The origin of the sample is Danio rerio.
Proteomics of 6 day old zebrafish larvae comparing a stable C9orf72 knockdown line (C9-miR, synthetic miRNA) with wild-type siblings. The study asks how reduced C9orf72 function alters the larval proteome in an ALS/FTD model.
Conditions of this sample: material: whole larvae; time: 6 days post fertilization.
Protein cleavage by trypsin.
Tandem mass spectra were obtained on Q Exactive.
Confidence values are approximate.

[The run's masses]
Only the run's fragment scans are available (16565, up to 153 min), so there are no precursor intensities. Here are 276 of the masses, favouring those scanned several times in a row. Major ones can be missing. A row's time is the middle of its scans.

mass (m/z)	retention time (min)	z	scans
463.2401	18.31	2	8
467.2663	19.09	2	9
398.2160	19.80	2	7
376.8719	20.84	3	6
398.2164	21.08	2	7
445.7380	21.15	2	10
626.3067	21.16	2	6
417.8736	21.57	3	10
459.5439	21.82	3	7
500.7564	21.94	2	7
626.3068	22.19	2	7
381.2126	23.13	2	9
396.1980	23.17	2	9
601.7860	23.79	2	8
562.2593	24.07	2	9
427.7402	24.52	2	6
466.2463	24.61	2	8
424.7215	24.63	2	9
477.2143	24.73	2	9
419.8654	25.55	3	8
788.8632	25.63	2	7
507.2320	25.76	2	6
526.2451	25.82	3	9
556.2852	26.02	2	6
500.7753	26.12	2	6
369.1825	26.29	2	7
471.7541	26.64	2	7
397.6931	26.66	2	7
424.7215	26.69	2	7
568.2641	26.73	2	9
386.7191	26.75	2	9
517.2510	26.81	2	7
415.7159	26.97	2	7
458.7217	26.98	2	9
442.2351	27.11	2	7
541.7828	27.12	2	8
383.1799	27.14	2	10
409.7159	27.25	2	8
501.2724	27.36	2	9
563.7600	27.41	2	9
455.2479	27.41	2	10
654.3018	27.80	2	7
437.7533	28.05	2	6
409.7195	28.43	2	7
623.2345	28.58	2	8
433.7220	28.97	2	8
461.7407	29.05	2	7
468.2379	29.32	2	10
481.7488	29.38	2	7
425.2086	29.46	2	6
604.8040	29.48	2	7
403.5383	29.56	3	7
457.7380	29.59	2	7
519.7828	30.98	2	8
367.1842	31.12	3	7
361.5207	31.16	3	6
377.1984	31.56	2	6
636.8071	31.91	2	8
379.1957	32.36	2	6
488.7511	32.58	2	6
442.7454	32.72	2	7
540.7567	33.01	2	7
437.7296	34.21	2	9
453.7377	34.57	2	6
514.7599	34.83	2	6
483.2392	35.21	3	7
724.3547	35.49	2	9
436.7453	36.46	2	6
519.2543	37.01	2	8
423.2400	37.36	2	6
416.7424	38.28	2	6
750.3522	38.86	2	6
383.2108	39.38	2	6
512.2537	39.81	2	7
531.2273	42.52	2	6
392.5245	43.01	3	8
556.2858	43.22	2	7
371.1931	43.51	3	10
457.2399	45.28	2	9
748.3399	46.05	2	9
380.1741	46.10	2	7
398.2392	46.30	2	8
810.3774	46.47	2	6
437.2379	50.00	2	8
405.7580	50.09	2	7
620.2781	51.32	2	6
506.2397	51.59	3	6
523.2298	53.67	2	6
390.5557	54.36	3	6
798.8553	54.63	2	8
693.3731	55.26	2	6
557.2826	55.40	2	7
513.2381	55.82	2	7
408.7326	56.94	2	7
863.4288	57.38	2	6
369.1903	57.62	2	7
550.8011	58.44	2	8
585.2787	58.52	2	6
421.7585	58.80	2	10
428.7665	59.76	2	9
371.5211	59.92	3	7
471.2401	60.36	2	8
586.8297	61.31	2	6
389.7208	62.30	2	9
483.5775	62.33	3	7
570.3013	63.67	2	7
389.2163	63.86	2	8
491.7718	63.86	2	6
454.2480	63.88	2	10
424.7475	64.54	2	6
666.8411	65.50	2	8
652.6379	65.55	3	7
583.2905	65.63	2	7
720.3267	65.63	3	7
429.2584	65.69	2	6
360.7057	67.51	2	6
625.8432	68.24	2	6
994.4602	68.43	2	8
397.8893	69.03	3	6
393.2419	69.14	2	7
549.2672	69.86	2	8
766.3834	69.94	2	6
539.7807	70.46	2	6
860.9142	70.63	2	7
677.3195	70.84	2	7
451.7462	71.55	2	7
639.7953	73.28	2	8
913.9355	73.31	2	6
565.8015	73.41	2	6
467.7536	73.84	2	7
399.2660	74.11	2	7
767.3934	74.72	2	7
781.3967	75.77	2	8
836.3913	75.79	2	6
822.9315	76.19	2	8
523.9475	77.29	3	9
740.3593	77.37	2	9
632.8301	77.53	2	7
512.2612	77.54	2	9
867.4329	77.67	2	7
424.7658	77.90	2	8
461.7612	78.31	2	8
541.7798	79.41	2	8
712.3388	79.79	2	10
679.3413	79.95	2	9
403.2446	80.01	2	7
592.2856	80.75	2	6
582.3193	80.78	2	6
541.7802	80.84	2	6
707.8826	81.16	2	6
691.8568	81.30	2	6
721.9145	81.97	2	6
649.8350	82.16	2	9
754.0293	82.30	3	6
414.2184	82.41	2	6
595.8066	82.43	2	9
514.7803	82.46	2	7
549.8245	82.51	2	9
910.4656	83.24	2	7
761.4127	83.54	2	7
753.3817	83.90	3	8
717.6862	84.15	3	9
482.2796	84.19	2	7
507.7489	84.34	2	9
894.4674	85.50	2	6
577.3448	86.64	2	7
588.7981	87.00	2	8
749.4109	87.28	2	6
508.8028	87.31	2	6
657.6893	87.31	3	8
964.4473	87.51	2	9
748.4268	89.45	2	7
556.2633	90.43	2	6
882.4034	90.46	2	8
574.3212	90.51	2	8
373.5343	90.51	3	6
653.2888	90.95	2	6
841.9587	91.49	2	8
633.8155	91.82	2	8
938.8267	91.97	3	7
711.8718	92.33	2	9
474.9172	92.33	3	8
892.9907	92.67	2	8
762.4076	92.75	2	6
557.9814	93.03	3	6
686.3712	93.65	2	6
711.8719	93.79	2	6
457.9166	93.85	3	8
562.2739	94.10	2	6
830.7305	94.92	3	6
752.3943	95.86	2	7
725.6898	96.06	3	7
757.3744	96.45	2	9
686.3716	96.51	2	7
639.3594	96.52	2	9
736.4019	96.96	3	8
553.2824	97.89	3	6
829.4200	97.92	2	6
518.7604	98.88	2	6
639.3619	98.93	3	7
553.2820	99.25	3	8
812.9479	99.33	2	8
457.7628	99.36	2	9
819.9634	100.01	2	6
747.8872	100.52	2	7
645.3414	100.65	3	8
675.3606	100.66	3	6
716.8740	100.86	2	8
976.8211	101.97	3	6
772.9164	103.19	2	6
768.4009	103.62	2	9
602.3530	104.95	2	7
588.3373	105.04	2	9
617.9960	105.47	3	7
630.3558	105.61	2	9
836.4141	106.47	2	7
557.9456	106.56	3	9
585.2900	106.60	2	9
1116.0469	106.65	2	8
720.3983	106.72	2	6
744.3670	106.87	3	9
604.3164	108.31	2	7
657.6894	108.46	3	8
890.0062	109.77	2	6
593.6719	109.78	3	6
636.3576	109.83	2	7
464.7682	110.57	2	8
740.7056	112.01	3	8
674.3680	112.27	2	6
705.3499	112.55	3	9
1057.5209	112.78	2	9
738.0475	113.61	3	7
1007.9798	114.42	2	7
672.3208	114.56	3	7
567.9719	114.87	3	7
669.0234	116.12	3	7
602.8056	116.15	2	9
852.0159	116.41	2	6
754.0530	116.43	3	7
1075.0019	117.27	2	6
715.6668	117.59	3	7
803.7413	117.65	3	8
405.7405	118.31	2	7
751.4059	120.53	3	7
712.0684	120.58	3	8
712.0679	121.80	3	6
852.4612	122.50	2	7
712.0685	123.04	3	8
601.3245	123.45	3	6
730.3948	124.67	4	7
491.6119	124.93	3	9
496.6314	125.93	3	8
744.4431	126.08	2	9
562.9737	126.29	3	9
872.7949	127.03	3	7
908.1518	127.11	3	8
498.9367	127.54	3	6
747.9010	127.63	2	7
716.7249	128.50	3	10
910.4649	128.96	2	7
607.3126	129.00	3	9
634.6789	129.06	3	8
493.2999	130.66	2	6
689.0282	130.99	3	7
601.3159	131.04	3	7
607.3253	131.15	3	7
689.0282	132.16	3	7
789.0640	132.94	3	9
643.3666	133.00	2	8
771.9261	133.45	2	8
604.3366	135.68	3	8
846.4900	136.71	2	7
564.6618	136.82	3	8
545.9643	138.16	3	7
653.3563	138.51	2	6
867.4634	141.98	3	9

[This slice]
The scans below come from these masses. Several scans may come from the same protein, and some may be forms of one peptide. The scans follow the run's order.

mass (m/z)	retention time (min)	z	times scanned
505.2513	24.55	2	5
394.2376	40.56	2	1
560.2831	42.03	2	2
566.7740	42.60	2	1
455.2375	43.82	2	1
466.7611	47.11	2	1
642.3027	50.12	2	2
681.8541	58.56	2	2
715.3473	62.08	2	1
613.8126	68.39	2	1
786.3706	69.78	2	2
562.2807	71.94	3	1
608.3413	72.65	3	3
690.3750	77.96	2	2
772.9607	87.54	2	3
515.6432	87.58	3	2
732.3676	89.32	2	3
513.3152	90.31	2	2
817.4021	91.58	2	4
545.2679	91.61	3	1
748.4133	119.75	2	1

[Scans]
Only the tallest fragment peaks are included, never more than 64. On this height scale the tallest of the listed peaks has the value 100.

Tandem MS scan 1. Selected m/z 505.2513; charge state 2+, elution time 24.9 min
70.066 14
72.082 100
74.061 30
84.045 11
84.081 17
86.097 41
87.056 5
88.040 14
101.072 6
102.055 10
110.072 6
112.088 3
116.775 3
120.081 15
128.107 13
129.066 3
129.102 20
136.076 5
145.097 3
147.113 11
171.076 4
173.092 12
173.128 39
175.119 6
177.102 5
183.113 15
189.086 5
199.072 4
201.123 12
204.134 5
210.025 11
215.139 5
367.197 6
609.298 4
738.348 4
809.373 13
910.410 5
Best match: VTAENQYGK
Posterior probability: 99%
Close rivals: none
Matched peaks: 147.113: y1 | 204.134: y2 | 367.197: y3 | 609.298: y5 | 738.348: y6 | 809.373: y7 | 201.123: b2 | 129.102: y1-H2O | 183.113: b2-H2O | 173.128: a2 | 145.097: internal-TA-CO | 173.092: internal-TA | 72.082: V immonium | 74.061: T immonium | 84.045: E-H2O immonium | 84.081: K-NH3 immonium | 87.056: N immonium | 101.072: Q immonium | 102.055: E immonium | 136.076: Y immonium

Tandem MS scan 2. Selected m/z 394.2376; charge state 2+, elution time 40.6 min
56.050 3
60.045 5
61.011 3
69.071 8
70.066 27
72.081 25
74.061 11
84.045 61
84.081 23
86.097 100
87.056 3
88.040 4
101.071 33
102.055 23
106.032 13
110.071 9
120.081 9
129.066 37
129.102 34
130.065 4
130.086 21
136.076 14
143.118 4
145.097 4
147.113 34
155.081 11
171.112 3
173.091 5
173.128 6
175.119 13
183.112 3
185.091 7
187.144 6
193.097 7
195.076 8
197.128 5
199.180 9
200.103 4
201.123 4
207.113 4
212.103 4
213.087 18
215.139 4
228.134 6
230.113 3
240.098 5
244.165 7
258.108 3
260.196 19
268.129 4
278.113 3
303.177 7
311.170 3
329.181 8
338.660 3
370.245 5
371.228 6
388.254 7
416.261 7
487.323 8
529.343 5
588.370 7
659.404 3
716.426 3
Best match: AGATVQLK
Posterior probability: 99%
Close rivals: none
Matched peaks: 147.113: y1 | 260.196: y2 | 388.254: y3 | 487.323: y4 | 244.165: y4++ | 588.370: y5 | 659.404: y6 | 716.426: y7 | 129.066: b2 | 200.103: b3 | 129.102: y1-H2O | 130.086: y1-NH3 | 370.245: y3-H2O | 371.228: y3-NH3 | 101.071: a2 | 145.097: internal-AT-CO | 155.081: internal-AT-H2O | 173.091: internal-AT | 173.128: internal-TV-CO | 183.112: internal-TV-H2O | 201.123: internal-TV | 212.103: internal-GAT-H2O | 228.134: internal-VQ | 230.113: internal-GAT | 311.170: internal-TVQ-H2O | 329.181: internal-TVQ | 72.081: V immonium | 74.061: T immonium | 84.045: Q-NH3 immonium | 84.081: K-NH3 immonium | 86.097: L/I immonium

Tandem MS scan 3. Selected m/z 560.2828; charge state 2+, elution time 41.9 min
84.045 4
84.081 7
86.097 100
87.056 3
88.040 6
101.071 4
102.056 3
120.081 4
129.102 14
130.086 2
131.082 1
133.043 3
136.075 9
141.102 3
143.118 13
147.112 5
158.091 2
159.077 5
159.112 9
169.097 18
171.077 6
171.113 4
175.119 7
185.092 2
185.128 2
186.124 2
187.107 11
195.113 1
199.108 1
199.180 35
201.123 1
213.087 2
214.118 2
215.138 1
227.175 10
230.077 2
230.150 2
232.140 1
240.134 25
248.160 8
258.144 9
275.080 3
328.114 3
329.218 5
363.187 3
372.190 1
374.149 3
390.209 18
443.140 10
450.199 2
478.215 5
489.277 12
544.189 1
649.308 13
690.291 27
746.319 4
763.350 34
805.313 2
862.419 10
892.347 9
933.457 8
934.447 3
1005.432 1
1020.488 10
Best match: VSAVNC[+57.0215]VGTGR
Posterior probability: 99%
Close rivals: none
Matched peaks: 175.119: y1 | 232.140: y2 | 390.209: y4 | 489.277: y5 | 649.308: y6 | 763.350: y7 | 862.419: y8 | 933.457: y9 | 1020.488: y10 | 187.107: b2 | 258.144: b3 | 158.091: y1-NH3 | 746.319: y7-NH3 | 169.097: b2-H2O | 240.134: b3-H2O | 159.112: a2 | 230.150: a3 | 372.190: internal-SAVN | 374.149: internal-VNC[+57.0215] | 87.056: N immonium | 133.043: C(cam) immonium
Another precursor seems to contribute: ILSDPDDDTK, charge 2, m/z 559.76; its peaks: 147.112: y1 | 227.175: b2 | 248.160: y2 | 363.187: y3 | 478.215: y4 | 690.291: y6 | 892.347: y8 | 1005.432: y9

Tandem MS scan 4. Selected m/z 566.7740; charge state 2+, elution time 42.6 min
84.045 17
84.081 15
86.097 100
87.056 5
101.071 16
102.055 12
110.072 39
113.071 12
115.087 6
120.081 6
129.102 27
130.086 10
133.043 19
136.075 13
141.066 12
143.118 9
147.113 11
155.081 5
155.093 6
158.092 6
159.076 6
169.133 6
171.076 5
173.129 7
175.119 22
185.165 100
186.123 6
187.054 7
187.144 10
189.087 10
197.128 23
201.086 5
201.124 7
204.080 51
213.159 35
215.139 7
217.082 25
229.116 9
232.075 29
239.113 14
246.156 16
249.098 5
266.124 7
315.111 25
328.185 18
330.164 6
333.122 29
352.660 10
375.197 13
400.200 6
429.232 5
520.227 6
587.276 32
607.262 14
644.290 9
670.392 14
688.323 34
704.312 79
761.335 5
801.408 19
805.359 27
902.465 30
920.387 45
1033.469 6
Best match: VLDTPSAC[+57.0215]NR
Posterior probability: 99%
Close rivals: none
Matched peaks: 175.119: y1 | 520.227: y4 | 607.262: y5 | 704.312: y6 | 352.660: y6++ | 805.359: y7 | 920.387: y8 | 1033.469: y9 | 213.159: b2 | 328.185: b3 | 429.232: b4 | 158.092: y1-NH3 | 185.165: a2 | 330.164: internal-LDT | 86.097: L/I immonium | 87.056: N immonium | 133.043: C(cam) immonium
Another precursor seems to contribute: C[+57.0215]ATITPDEAR, charge 2, m/z 567.26; its peaks: 232.075: b2 | 246.156: y2 | 333.122: b3 | 375.197: y3 | 587.276: y5 | 688.323: y6 | 801.408: y7

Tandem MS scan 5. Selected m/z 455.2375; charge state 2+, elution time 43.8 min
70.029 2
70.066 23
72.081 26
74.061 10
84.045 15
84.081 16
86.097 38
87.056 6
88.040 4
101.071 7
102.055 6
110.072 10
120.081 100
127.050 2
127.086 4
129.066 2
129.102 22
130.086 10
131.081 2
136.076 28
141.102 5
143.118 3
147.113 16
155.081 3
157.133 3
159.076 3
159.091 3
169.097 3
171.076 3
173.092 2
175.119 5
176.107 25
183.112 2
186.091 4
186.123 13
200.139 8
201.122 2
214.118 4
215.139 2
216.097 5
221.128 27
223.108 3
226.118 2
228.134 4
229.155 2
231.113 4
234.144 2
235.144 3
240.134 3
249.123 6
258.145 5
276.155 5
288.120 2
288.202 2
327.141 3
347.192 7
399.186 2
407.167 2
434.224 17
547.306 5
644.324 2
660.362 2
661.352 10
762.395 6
Best match: FTNISAEK
Posterior probability: 99%
Close rivals: none
Matched peaks: 147.113: y1 | 276.155: y2 | 347.192: y3 | 434.224: y4 | 547.306: y5 | 661.352: y6 | 762.395: y7 | 249.123: b2 | 129.102: y1-H2O | 130.086: y1-NH3 | 258.145: y2-H2O | 644.324: y6-NH3 | 231.113: b2-H2O | 221.128: a2 | 131.081: internal-SA-CO | 159.076: internal-SA | 183.112: internal-IS-H2O | 200.139: internal-NI-CO | 201.122: internal-IS | 216.097: internal-TN | 228.134: internal-NI | 288.120: internal-SAE | 74.061: T immonium | 84.045: E-H2O immonium | 84.081: K-NH3 immonium | 86.097: L/I immonium | 87.056: N immonium | 102.055: E immonium | 120.081: F immonium

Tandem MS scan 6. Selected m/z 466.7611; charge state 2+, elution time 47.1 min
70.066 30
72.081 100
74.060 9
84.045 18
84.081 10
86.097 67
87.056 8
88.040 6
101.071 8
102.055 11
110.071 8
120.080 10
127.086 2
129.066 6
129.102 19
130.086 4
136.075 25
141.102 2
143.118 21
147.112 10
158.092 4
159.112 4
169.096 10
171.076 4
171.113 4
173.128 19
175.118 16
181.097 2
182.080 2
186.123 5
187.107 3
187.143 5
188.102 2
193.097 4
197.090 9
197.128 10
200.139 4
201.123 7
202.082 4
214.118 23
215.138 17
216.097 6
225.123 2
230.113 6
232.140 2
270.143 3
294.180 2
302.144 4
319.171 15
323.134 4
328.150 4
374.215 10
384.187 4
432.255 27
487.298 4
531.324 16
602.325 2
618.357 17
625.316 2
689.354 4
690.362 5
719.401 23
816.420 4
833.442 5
Best match: VNTSVISGR
Posterior probability: 99%
Close rivals: none
Matched peaks: 175.118: y1 | 232.140: y2 | 319.171: y3 | 432.255: y4 | 531.324: y5 | 618.357: y6 | 719.401: y7 | 833.442: y8 | 214.118: b2 | 158.092: y1-NH3 | 302.144: y3-NH3 | 816.420: y8-NH3 | 197.090: b2-NH3 | 384.187: b4-H2O | 186.123: a2 | 159.112: internal-SV-CO | 169.096: internal-SV-H2O | 173.128: internal-IS-CO | 187.107: internal-SV | 188.102: internal-NT-CO | 201.123: internal-IS | 216.097: internal-NT | 72.081: V immonium | 74.060: T immonium | 86.097: L/I immonium | 87.056: N immonium
Another precursor seems to contribute: ELSDIAQR, charge 2, m/z 466.25; its peaks: 374.215: y3 | 487.298: y4 | 602.325: y5 | 689.354: y6

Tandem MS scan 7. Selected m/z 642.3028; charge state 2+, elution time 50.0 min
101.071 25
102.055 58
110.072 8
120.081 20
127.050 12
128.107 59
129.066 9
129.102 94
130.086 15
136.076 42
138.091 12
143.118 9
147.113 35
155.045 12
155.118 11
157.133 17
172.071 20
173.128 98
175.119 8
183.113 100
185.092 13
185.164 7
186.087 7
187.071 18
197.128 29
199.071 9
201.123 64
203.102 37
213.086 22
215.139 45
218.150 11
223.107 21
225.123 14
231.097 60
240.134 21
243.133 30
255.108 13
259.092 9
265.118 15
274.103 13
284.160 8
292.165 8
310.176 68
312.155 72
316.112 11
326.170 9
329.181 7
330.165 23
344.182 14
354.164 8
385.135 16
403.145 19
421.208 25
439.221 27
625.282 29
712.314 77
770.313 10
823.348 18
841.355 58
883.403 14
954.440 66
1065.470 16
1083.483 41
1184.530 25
Best match: VTELESGEEYK
Posterior probability: 99%
Close rivals: none
Matched peaks: 147.113: y1 | 310.176: y2 | 439.221: y3 | 625.282: y5 | 712.314: y6 | 841.355: y7 | 954.440: y8 | 1083.483: y9 | 1184.530: y10 | 201.123: b2 | 330.165: b3 | 129.102: y1-H2O | 130.086: y1-NH3 | 292.165: y2-H2O | 421.208: y3-H2O | 823.348: y7-H2O | 1065.470: y9-H2O | 183.113: b2-H2O | 312.155: b3-H2O | 173.128: a2 | 187.071: internal-GE | 203.102: internal-TE-CO | 213.086: internal-TE-H2O | 215.139: internal-EL-CO | 225.123: internal-EL-H2O | 231.097: internal-TE | 243.133: internal-EL | 259.092: internal-EE | 274.103: internal-ESG | 316.112: internal-GEE | 326.170: internal-TEL-H2O | 344.182: internal-TEL | 403.145: internal-ESGE | 102.055: E immonium | 136.076: Y immonium

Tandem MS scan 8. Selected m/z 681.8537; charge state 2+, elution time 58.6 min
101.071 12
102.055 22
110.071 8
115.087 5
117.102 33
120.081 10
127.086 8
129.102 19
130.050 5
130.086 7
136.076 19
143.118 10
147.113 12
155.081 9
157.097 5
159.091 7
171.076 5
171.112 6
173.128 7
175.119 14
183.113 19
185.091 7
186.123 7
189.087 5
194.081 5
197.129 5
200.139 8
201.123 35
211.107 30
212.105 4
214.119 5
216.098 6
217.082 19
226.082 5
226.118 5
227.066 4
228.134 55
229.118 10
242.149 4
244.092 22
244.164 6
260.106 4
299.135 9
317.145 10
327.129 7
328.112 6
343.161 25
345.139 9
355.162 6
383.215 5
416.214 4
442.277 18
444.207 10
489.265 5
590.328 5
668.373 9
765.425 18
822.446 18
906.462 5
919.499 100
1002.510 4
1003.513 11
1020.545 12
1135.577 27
Best match: VQDTPGPPEGPLR
Posterior probability: 99%
Close rivals: none
Matched peaks: 175.119: y1 | 442.277: y4 | 668.373: y6 | 765.425: y7 | 383.215: y7++ | 822.446: y8 | 919.499: y9 | 1020.545: y10 | 1135.577: y11 | 228.134: b2 | 343.161: b3 | 444.207: b4 | 1003.513: y10-NH3 | 211.107: b2-NH3 | 200.139: a2 | 416.214: a4 | 127.086: internal-PG-CO | 155.081: internal-PG | 189.087: internal-DT-CO | 216.098: internal-QD-CO | 217.082: internal-DT | 244.092: internal-QD | 327.129: internal-QDT-H2O | 345.139: internal-QDT | 101.071: Q immonium | 102.055: E immonium

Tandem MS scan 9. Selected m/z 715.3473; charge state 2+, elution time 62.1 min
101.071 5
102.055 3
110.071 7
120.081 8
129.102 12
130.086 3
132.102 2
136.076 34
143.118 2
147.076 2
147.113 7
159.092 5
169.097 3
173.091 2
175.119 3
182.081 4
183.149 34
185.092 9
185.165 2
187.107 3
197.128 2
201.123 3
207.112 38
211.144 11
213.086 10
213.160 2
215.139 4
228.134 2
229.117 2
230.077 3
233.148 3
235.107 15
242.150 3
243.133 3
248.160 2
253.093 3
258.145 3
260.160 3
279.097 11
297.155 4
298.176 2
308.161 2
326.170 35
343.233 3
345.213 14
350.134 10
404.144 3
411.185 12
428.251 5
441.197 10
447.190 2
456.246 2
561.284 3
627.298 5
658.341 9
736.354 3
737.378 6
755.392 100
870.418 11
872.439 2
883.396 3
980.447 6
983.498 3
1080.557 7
Best match: AYDPIDPPSEPTK
Posterior probability: 99%
Close rivals: none
Matched peaks: 147.113: y1 | 248.160: y2 | 345.213: y3 | 561.284: y5 | 658.341: y6 | 755.392: y7 | 870.418: y8 | 983.498: y9 | 1080.557: y10 | 235.107: b2 | 350.134: b3 | 447.190: b4 | 129.102: y1-H2O | 130.086: y1-NH3 | 456.246: y4-H2O | 737.378: y7-H2O | 207.112: a2 | 183.149: internal-PI-CO | 185.092: internal-PS | 201.123: internal-ID-CO | 211.144: internal-PI | 213.086: internal-DP | 229.117: internal-ID | 279.097: internal-YD | 326.170: internal-DPI | 411.185: internal-PPSE | 441.197: internal-DPID | 102.055: E immonium | 136.076: Y immonium

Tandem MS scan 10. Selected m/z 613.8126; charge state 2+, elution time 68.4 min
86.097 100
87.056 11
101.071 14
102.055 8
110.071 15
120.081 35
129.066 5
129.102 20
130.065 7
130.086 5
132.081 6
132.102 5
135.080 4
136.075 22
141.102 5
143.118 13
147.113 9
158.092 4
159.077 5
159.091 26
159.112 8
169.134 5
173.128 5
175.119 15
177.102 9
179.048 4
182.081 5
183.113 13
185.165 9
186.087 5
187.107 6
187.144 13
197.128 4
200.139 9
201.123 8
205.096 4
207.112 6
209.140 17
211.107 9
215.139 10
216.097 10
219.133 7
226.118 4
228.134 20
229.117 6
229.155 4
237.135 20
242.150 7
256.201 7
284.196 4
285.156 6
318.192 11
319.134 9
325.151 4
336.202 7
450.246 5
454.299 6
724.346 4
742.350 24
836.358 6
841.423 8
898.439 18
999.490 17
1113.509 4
Best match: LNTGVEYQFR
Posterior probability: 99%
Close rivals: none
Matched peaks: 175.119: y1 | 450.246: y3 | 742.350: y5 | 841.423: y6 | 898.439: y7 | 999.490: y8 | 228.134: b2 | 158.092: y1-NH3 | 724.346: y5-H2O | 211.107: b2-NH3 | 200.139: a2 | 159.077: internal-TG | 201.123: internal-VE-CO | 216.097: internal-NT | 229.117: internal-VE | 86.097: L/I immonium | 87.056: N immonium | 101.071: Q immonium | 102.055: E immonium | 120.081: F immonium | 136.075: Y immonium

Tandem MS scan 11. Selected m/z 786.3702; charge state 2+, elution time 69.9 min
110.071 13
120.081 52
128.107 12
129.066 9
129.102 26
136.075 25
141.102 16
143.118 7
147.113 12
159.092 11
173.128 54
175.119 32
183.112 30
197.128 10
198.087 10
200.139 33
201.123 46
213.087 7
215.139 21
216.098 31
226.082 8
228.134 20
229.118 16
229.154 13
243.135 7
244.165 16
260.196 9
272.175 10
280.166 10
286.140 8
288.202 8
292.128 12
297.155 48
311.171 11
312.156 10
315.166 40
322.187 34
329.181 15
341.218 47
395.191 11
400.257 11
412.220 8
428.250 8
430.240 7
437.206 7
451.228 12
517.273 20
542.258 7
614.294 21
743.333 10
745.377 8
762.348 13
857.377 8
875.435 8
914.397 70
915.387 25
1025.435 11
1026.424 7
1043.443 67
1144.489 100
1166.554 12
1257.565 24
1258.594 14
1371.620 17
Best match: VTNLTEGNEYEFR
Posterior probability: 99%
Close rivals: none
Matched peaks: 175.119: y1 | 322.187: y2 | 451.228: y3 | 614.294: y4 | 743.333: y5 | 857.377: y6 | 914.397: y7 | 1043.443: y8 | 1144.489: y9 | 1257.565: y10 | 1371.620: y11 | 201.123: b2 | 315.166: b3 | 428.250: b4 | 1025.435: y8-H2O | 1026.424: y8-NH3 | 183.112: b2-H2O | 297.155: b3-H2O | 173.128: a2 | 400.257: a4 | 197.128: internal-LT-H2O | 198.087: internal-TN-H2O | 200.139: internal-NL-CO | 215.139: internal-LT | 216.098: internal-TN | 228.134: internal-NL | 311.171: internal-TNL-H2O | 329.181: internal-TNL | 120.081: F immonium | 136.075: Y immonium

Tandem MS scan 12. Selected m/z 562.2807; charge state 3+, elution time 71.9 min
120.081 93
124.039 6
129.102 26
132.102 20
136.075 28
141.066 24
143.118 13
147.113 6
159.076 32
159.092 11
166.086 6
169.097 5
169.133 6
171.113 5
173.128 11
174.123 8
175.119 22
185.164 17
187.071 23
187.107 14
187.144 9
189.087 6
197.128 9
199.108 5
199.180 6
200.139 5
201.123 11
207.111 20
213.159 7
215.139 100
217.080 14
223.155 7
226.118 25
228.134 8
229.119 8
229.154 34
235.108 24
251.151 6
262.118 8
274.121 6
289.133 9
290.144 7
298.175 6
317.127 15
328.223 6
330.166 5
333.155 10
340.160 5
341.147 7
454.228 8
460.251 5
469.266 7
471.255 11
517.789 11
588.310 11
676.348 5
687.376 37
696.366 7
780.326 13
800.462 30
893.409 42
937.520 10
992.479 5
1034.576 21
Best match: GEFSETPHIVQAVDR
Posterior probability: 99%
Close rivals: none
Matched peaks: 175.119: y1 | 290.144: y2 | 460.251: y4 | 588.310: y5 | 687.376: y6 | 800.462: y7 | 937.520: y8 | 469.266: y8++ | 1034.576: y9 | 517.789: y9++ | 676.348: y12++ | 187.071: b2 | 159.076: a2 | 120.081: F immonium

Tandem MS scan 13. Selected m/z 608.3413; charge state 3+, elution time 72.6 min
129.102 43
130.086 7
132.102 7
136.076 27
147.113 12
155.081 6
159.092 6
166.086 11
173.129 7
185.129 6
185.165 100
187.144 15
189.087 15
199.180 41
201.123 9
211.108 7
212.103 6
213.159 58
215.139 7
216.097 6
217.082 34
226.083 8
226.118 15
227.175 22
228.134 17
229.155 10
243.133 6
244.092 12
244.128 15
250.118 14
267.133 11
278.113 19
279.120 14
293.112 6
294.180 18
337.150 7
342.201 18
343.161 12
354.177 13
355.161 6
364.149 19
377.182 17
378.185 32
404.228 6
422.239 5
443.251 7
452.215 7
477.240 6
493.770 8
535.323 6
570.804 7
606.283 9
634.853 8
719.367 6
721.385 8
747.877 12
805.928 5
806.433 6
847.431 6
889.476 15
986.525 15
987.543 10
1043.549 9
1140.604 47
Best match: VLVQDKPGPPAGEIQFK
Posterior probability: 99%
Close rivals: none
Matched peaks: 147.113: y1 | 294.180: y2 | 422.239: y3 | 535.323: y4 | 721.385: y6 | 889.476: y8 | 986.525: y9 | 493.770: y9++ | 1043.549: y10 | 1140.604: y11 | 570.804: y11++ | 634.853: y12++ | 805.928: y15++ | 213.159: b2 | 129.102: y1-H2O | 130.086: y1-NH3 | 404.228: y3-H2O | 747.877: y14-NH3++ | 185.165: a2 | 226.118: internal-PAG | 343.161: internal-VQD | 355.161: internal-PAGE | 452.215: internal-PPAGE | 806.433: y15++ iso1

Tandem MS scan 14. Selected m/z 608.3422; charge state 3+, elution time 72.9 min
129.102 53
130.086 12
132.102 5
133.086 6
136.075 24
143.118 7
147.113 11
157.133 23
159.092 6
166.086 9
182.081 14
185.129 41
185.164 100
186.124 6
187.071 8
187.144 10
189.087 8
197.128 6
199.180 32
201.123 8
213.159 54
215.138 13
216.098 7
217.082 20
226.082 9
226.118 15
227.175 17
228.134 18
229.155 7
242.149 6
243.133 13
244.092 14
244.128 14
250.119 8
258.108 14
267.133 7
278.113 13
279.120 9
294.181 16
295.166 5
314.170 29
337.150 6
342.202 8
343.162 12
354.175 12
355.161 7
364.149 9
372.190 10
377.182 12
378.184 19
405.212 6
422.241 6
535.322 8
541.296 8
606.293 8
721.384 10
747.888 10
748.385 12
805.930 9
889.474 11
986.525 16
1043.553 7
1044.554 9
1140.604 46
The same precursor as scan 13 and at about the same time. Shared peaks include that scan's y3, y4, y6, y8, y9, y10, y11 and y15++.
Best match: VLVQDKPGPPAGEIQFK
Posterior probability: 99%
Close rivals: none
Matched peaks: 147.113: y1 | 294.181: y2 | 422.241: y3 | 535.322: y4 | 721.384: y6 | 889.474: y8 | 986.525: y9 | 1043.553: y10 | 1140.604: y11 | 805.930: y15++ | 213.159: b2 | 342.202: b6++ | 129.102: y1-H2O | 130.086: y1-NH3 | 405.212: y3-NH3 | 747.888: y14-NH3++ | 185.164: a2 | 226.118: internal-PAG | 258.108: internal-AGE | 343.162: internal-VQD | 355.161: internal-PAGE | 372.190: internal-QDK | 748.385: y14-NH3++ iso1 | 1044.554: y10 iso1

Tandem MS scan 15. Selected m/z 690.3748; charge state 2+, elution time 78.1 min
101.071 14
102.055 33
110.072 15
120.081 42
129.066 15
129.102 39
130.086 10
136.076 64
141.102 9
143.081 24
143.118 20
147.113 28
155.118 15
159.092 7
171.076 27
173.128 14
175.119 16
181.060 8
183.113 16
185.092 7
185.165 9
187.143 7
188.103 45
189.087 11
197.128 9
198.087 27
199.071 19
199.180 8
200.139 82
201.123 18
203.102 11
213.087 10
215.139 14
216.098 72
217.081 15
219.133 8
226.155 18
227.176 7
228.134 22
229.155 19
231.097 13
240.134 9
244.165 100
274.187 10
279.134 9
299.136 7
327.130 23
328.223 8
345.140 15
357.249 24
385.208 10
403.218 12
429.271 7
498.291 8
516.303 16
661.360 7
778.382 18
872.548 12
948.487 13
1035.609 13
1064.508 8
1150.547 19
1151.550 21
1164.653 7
Best match: NTEYSTTLIIPK
Posterior probability: 99%
Close rivals: none
Matched peaks: 147.113: y1 | 244.165: y2 | 357.249: y3 | 872.548: y8 | 1035.609: y9 | 1164.653: y10 | 216.098: b2 | 345.140: b3 | 129.102: y1-H2O | 130.086: y1-NH3 | 226.155: y2-H2O | 198.087: b2-H2O | 199.071: b2-NH3 | 327.130: b3-H2O | 188.103: a2 | 328.223: internal-TLI | 403.218: internal-STTL | 429.271: internal-TTLI | 102.055: E immonium | 136.076: Y immonium

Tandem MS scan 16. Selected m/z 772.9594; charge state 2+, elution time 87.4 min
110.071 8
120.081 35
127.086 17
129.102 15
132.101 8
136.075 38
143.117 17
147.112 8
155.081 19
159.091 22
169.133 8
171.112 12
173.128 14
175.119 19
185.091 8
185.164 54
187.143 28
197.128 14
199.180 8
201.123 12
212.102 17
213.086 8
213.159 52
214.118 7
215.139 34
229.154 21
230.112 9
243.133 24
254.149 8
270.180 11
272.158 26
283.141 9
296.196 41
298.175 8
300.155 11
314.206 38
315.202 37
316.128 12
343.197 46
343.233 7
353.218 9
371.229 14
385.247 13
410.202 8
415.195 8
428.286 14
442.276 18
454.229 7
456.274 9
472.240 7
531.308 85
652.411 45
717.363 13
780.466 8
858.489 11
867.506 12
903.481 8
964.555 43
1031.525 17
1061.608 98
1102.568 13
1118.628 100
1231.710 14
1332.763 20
Best match: VITLGPPSQPIGPIR
Posterior probability: 99%
Close rivals: none
Matched peaks: 175.119: y1 | 442.276: y4 | 652.411: y6 | 780.466: y7 | 867.506: y8 | 964.555: y9 | 1061.608: y10 | 531.308: y10++ | 1118.628: y11 | 1231.710: y12 | 1332.763: y13 | 213.159: b2 | 314.206: b3 | 296.196: b3-H2O | 185.164: a2 | 127.086: internal-GP-CO | 143.117: internal-LG-CO | 155.081: internal-GP | 171.112: internal-LG | 185.091: internal-PS | 187.143: internal-IT-CO | 197.128: internal-IT-H2O | 215.139: internal-IT | 254.149: internal-TLG-H2O | 272.158: internal-TLG | 410.202: internal-PPSQ

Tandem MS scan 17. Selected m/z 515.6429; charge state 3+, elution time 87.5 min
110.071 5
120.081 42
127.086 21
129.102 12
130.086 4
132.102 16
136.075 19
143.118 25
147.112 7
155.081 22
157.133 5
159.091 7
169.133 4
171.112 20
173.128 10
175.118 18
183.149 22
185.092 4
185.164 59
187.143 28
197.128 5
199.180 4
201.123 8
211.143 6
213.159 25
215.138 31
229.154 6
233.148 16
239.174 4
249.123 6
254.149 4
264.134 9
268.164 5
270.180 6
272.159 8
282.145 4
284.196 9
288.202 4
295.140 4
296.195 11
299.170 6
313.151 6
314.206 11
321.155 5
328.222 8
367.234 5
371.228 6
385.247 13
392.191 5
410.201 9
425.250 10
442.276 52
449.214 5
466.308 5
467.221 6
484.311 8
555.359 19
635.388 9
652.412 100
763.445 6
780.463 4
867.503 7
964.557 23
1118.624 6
Same neutral mass as scan 16, at another charge and at about the same time. The peaks in common include that scan's b3, y1, y4, y6, y7, y8, y9 and y11.
Best match: VITLGPPSQPIGPIR
Posterior probability: 99%
Close rivals: none
Matched peaks: 175.118: y1 | 288.202: y2 | 442.276: y4 | 555.359: y5 | 652.412: y6 | 780.463: y7 | 867.503: y8 | 964.557: y9 | 1118.624: y11 | 213.159: b2 | 314.206: b3 | 484.311: b5 | 425.250: y4-NH3 | 635.388: y6-NH3 | 763.445: y7-NH3 | 296.195: b3-H2O | 185.164: a2 | 127.086: internal-GP-CO | 143.118: internal-LG-CO | 155.081: internal-GP | 171.112: internal-LG | 183.149: internal-PI-CO | 185.092: internal-PS | 187.143: internal-IT-CO | 197.128: internal-IT-H2O | 211.143: internal-PI | 215.138: internal-IT | 254.149: internal-TLG-H2O | 264.134: internal-PPS-H2O | 268.164: internal-LGP | 272.159: internal-TLG | 282.145: internal-PPS | 295.140: internal-PSQ-H2O | 313.151: internal-PSQ | 328.222: internal-ITL | 410.201: internal-PPSQ

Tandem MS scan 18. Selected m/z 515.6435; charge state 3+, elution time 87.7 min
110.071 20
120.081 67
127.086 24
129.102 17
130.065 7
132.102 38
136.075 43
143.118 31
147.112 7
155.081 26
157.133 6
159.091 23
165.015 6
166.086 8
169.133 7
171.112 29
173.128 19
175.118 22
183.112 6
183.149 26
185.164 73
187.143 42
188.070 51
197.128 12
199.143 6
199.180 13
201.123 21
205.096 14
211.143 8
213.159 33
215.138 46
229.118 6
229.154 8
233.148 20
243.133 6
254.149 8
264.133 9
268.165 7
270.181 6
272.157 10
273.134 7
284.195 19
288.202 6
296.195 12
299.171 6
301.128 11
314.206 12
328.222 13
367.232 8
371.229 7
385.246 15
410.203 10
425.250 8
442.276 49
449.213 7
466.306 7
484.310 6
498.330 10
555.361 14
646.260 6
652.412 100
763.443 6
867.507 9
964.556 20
Same precursor as scan 17 and at about the same time. Recurring here: scan 17's b5, y1, y2, y4, y5, y6, y8 and y9.
Best match: VITLGPPSQPIGPIR
Posterior probability: 99%
Close rivals: none
Matched peaks: 175.118: y1 | 288.202: y2 | 442.276: y4 | 555.361: y5 | 652.412: y6 | 867.507: y8 | 964.556: y9 | 213.159: b2 | 314.206: b3 | 484.310: b5 | 425.250: y4-NH3 | 763.443: y7-NH3 | 296.195: b3-H2O | 466.306: b5-H2O | 185.164: a2 | 268.165: internal-LGP | 328.222: internal-ITL | 385.246: internal-ITLG | 410.203: internal-PPSQ

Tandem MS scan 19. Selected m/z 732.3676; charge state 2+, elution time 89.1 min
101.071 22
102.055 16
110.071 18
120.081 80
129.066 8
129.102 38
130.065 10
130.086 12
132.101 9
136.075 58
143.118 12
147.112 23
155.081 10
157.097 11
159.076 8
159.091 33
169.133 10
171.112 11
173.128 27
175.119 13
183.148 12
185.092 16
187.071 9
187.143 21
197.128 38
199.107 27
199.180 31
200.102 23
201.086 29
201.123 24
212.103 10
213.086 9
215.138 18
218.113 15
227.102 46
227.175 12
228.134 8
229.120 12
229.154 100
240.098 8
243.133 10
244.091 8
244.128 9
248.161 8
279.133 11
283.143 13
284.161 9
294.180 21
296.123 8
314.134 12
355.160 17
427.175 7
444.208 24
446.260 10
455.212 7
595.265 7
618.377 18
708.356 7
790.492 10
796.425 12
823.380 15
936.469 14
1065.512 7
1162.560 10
Best match: LTSPEIDIDADFK
Posterior probability: 99%
Close rivals: none
Matched peaks: 147.112: y1 | 294.180: y2 | 595.265: y5 | 708.356: y6 | 823.380: y7 | 936.469: y8 | 1065.512: y9 | 1162.560: y10 | 215.138: b2 | 129.102: y1-H2O | 130.086: y1-NH3 | 197.128: b2-H2O | 284.161: b3-H2O | 187.143: a2 | 296.123: internal-SPE-H2O | 314.134: internal-SPE | 455.212: internal-PEID | 102.055: E immonium | 120.081: F immonium

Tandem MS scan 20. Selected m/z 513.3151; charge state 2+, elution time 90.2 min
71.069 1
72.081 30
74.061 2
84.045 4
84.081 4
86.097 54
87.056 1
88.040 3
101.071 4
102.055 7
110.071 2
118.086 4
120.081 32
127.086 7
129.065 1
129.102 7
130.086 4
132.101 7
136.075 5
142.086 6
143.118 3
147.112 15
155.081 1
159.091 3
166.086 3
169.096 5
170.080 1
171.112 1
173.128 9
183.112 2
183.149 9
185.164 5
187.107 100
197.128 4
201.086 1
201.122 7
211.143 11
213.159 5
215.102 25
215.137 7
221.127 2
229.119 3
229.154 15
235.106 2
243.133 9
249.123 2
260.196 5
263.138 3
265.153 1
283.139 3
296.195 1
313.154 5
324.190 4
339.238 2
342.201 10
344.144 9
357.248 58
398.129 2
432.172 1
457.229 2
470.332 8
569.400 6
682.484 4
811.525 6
Best match: DVEIVIPLK
Posterior probability: 99%
Close rivals: none
Matched peaks: 147.112: y1 | 260.196: y2 | 357.248: y3 | 470.332: y4 | 569.400: y5 | 682.484: y6 | 811.525: y7 | 215.102: b2 | 344.144: b3 | 457.229: b4 | 129.102: y1-H2O | 130.086: y1-NH3 | 339.238: y3-H2O | 88.040: a1 | 187.107: a2 | 183.149: internal-IP-CO | 185.164: internal-IV-CO | 201.122: internal-VE-CO | 211.143: internal-IP | 213.159: internal-IV | 215.137: internal-EI-CO | 229.119: internal-VE | 243.133: internal-EI | 324.190: internal-VEI-H2O | 342.201: internal-VEI | 72.081: V immonium | 84.045: E-H2O immonium | 84.081: K-NH3 immonium | 86.097: L/I immonium | 102.055: E immonium

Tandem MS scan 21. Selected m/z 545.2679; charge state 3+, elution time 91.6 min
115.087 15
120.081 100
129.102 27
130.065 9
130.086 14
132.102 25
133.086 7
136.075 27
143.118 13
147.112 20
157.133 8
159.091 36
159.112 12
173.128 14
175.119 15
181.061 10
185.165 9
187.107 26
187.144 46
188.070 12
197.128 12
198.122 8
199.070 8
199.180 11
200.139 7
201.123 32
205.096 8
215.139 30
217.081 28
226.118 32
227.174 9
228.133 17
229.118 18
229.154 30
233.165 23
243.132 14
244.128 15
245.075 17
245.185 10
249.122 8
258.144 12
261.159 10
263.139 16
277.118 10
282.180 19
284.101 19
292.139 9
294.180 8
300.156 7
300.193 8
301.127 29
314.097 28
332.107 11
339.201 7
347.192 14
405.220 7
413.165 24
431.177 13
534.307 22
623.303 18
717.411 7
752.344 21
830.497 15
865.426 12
Best match: DESVIPQIEFEAEK
Posterior probability: 99%
Close rivals: none
Matched peaks: 147.112: y1 | 347.192: y3 | 623.303: y5 | 752.344: y6 | 865.426: y7 | 245.075: b2 | 332.107: b3 | 431.177: b4 | 129.102: y1-H2O | 130.086: y1-NH3 | 258.144: y2-H2O | 314.097: b3-H2O | 413.165: b4-H2O | 217.081: a2 | 282.180: internal-SVI-H2O | 300.193: internal-SVI | 339.201: internal-IPQ | 120.081: F immonium

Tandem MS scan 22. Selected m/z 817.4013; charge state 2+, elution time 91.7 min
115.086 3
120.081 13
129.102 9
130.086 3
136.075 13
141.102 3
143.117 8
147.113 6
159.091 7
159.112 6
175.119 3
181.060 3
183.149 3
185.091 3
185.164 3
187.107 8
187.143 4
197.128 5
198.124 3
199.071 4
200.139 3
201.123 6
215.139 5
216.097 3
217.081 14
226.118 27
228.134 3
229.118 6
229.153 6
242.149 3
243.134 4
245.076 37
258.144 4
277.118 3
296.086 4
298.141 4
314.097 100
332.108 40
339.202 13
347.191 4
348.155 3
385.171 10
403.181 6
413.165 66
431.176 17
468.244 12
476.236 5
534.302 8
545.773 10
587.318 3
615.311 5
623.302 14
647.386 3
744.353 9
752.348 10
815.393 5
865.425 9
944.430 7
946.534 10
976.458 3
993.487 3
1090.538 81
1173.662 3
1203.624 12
The same neutral mass as scan 21, in a different charge state and at about the same time. Shared peaks include that scan's b2, b3, b4, y1, y3, y5, y6 and y7.
Best match: DESVIPQIEFEAEK
Posterior probability: 99%
Close rivals: none
Matched peaks: 147.113: y1 | 347.191: y3 | 476.236: y4 | 623.302: y5 | 752.348: y6 | 865.425: y7 | 993.487: y8 | 1090.538: y9 | 545.773: y9++ | 1203.624: y10 | 245.076: b2 | 332.108: b3 | 431.176: b4 | 129.102: y1-H2O | 130.086: y1-NH3 | 258.144: y2-H2O | 976.458: y8-NH3 | 314.097: b3-H2O | 413.165: b4-H2O | 217.081: a2 | 403.181: a4 | 159.112: internal-SV-CO | 187.107: internal-SV | 198.124: internal-PQ-CO | 215.139: internal-IE-CO | 226.118: internal-PQ | 242.149: internal-QI | 243.134: internal-IE | 277.118: internal-EF | 339.202: internal-IPQ | 348.155: internal-FEA | 468.244: internal-PQIE | 615.311: internal-PQIEF | 744.353: internal-PQIEFE | 120.081: F immonium

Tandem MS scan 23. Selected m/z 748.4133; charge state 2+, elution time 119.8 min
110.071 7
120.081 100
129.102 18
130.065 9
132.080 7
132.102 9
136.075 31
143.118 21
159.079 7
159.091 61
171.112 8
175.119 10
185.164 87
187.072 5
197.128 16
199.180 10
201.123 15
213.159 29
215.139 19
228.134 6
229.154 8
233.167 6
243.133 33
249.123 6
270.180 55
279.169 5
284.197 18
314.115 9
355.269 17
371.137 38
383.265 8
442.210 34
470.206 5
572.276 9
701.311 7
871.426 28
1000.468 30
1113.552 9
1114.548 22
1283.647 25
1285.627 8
Best match: VIGLIEGLEYSFR
Posterior probability: 99%
Close rivals: none
Matched peaks: 175.119: y1 | 572.276: y4 | 871.426: y7 | 1000.468: y8 | 1113.552: y9 | 1283.647: y11 | 213.159: b2 | 270.180: b3 | 383.265: b4 | 185.164: a2 | 355.269: a4 | 143.118: internal-IG-CO | 171.112: internal-IG | 187.072: internal-EG | 215.139: internal-IE-CO | 243.133: internal-IE | 284.197: internal-IGL | 120.081: F immonium | 136.075: Y immonium

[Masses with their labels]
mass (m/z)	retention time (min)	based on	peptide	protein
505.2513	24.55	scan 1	VTAENQYGK	ttn.2
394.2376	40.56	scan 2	AGATVQLK	ttn.2
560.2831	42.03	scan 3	VSAVNC[+57.0215]VGTGR	ttn.2
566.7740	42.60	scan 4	VLDTPSAC[+57.0215]NR	ttn.2
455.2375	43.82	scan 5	FTNISAEK	ttn.2
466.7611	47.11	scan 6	VNTSVISGR	ttn.2
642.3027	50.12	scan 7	VTELESGEEYK	ttn.2
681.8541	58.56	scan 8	VQDTPGPPEGPLR	ttn.2
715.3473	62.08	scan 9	AYDPIDPPSEPTK	ttn.2
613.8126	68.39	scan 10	LNTGVEYQFR	ttn.2
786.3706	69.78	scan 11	VTNLTEGNEYEFR	ttn.2
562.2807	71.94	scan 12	GEFSETPHIVQAVDR	ttn.2
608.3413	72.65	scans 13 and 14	VLVQDKPGPPAGEIQFK	ttn.2
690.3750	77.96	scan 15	NTEYSTTLIIPK	ttn.2
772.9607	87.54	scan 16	VITLGPPSQPIGPIR	ttn.2
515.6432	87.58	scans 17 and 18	VITLGPPSQPIGPIR	ttn.2
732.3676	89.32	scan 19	LTSPEIDIDADFK	ttn.2
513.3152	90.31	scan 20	DVEIVIPLK	ttn.2
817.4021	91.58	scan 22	DESVIPQIEFEAEK	ttn.2
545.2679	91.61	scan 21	DESVIPQIEFEAEK	ttn.2
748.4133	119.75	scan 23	VIGLIEGLEYSFR	ttn.2

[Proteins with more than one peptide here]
- Scans 1, 2, 3, 4, 5, 6, 7, 8, 9, 10, 11, 12, 13, 14, 15, 16, 17, 18, 19, 20, 21, 22 and 23: 19 peptides of Titin isoform X1 (ttn.2, A0AC58GHF7). These scans cover residues 25332-25341, 25584-25591, 25658-25674, 25858-25870, 25940-25950, 25986-25994, 26020-26031, 26060-26069, 26349-26363, 26504-26512, 26516-26528, 26649-26662, 26743-26763, 26909-26921, 27010-27020, 27032-27059 and 27217-27225 of its 31820 residues.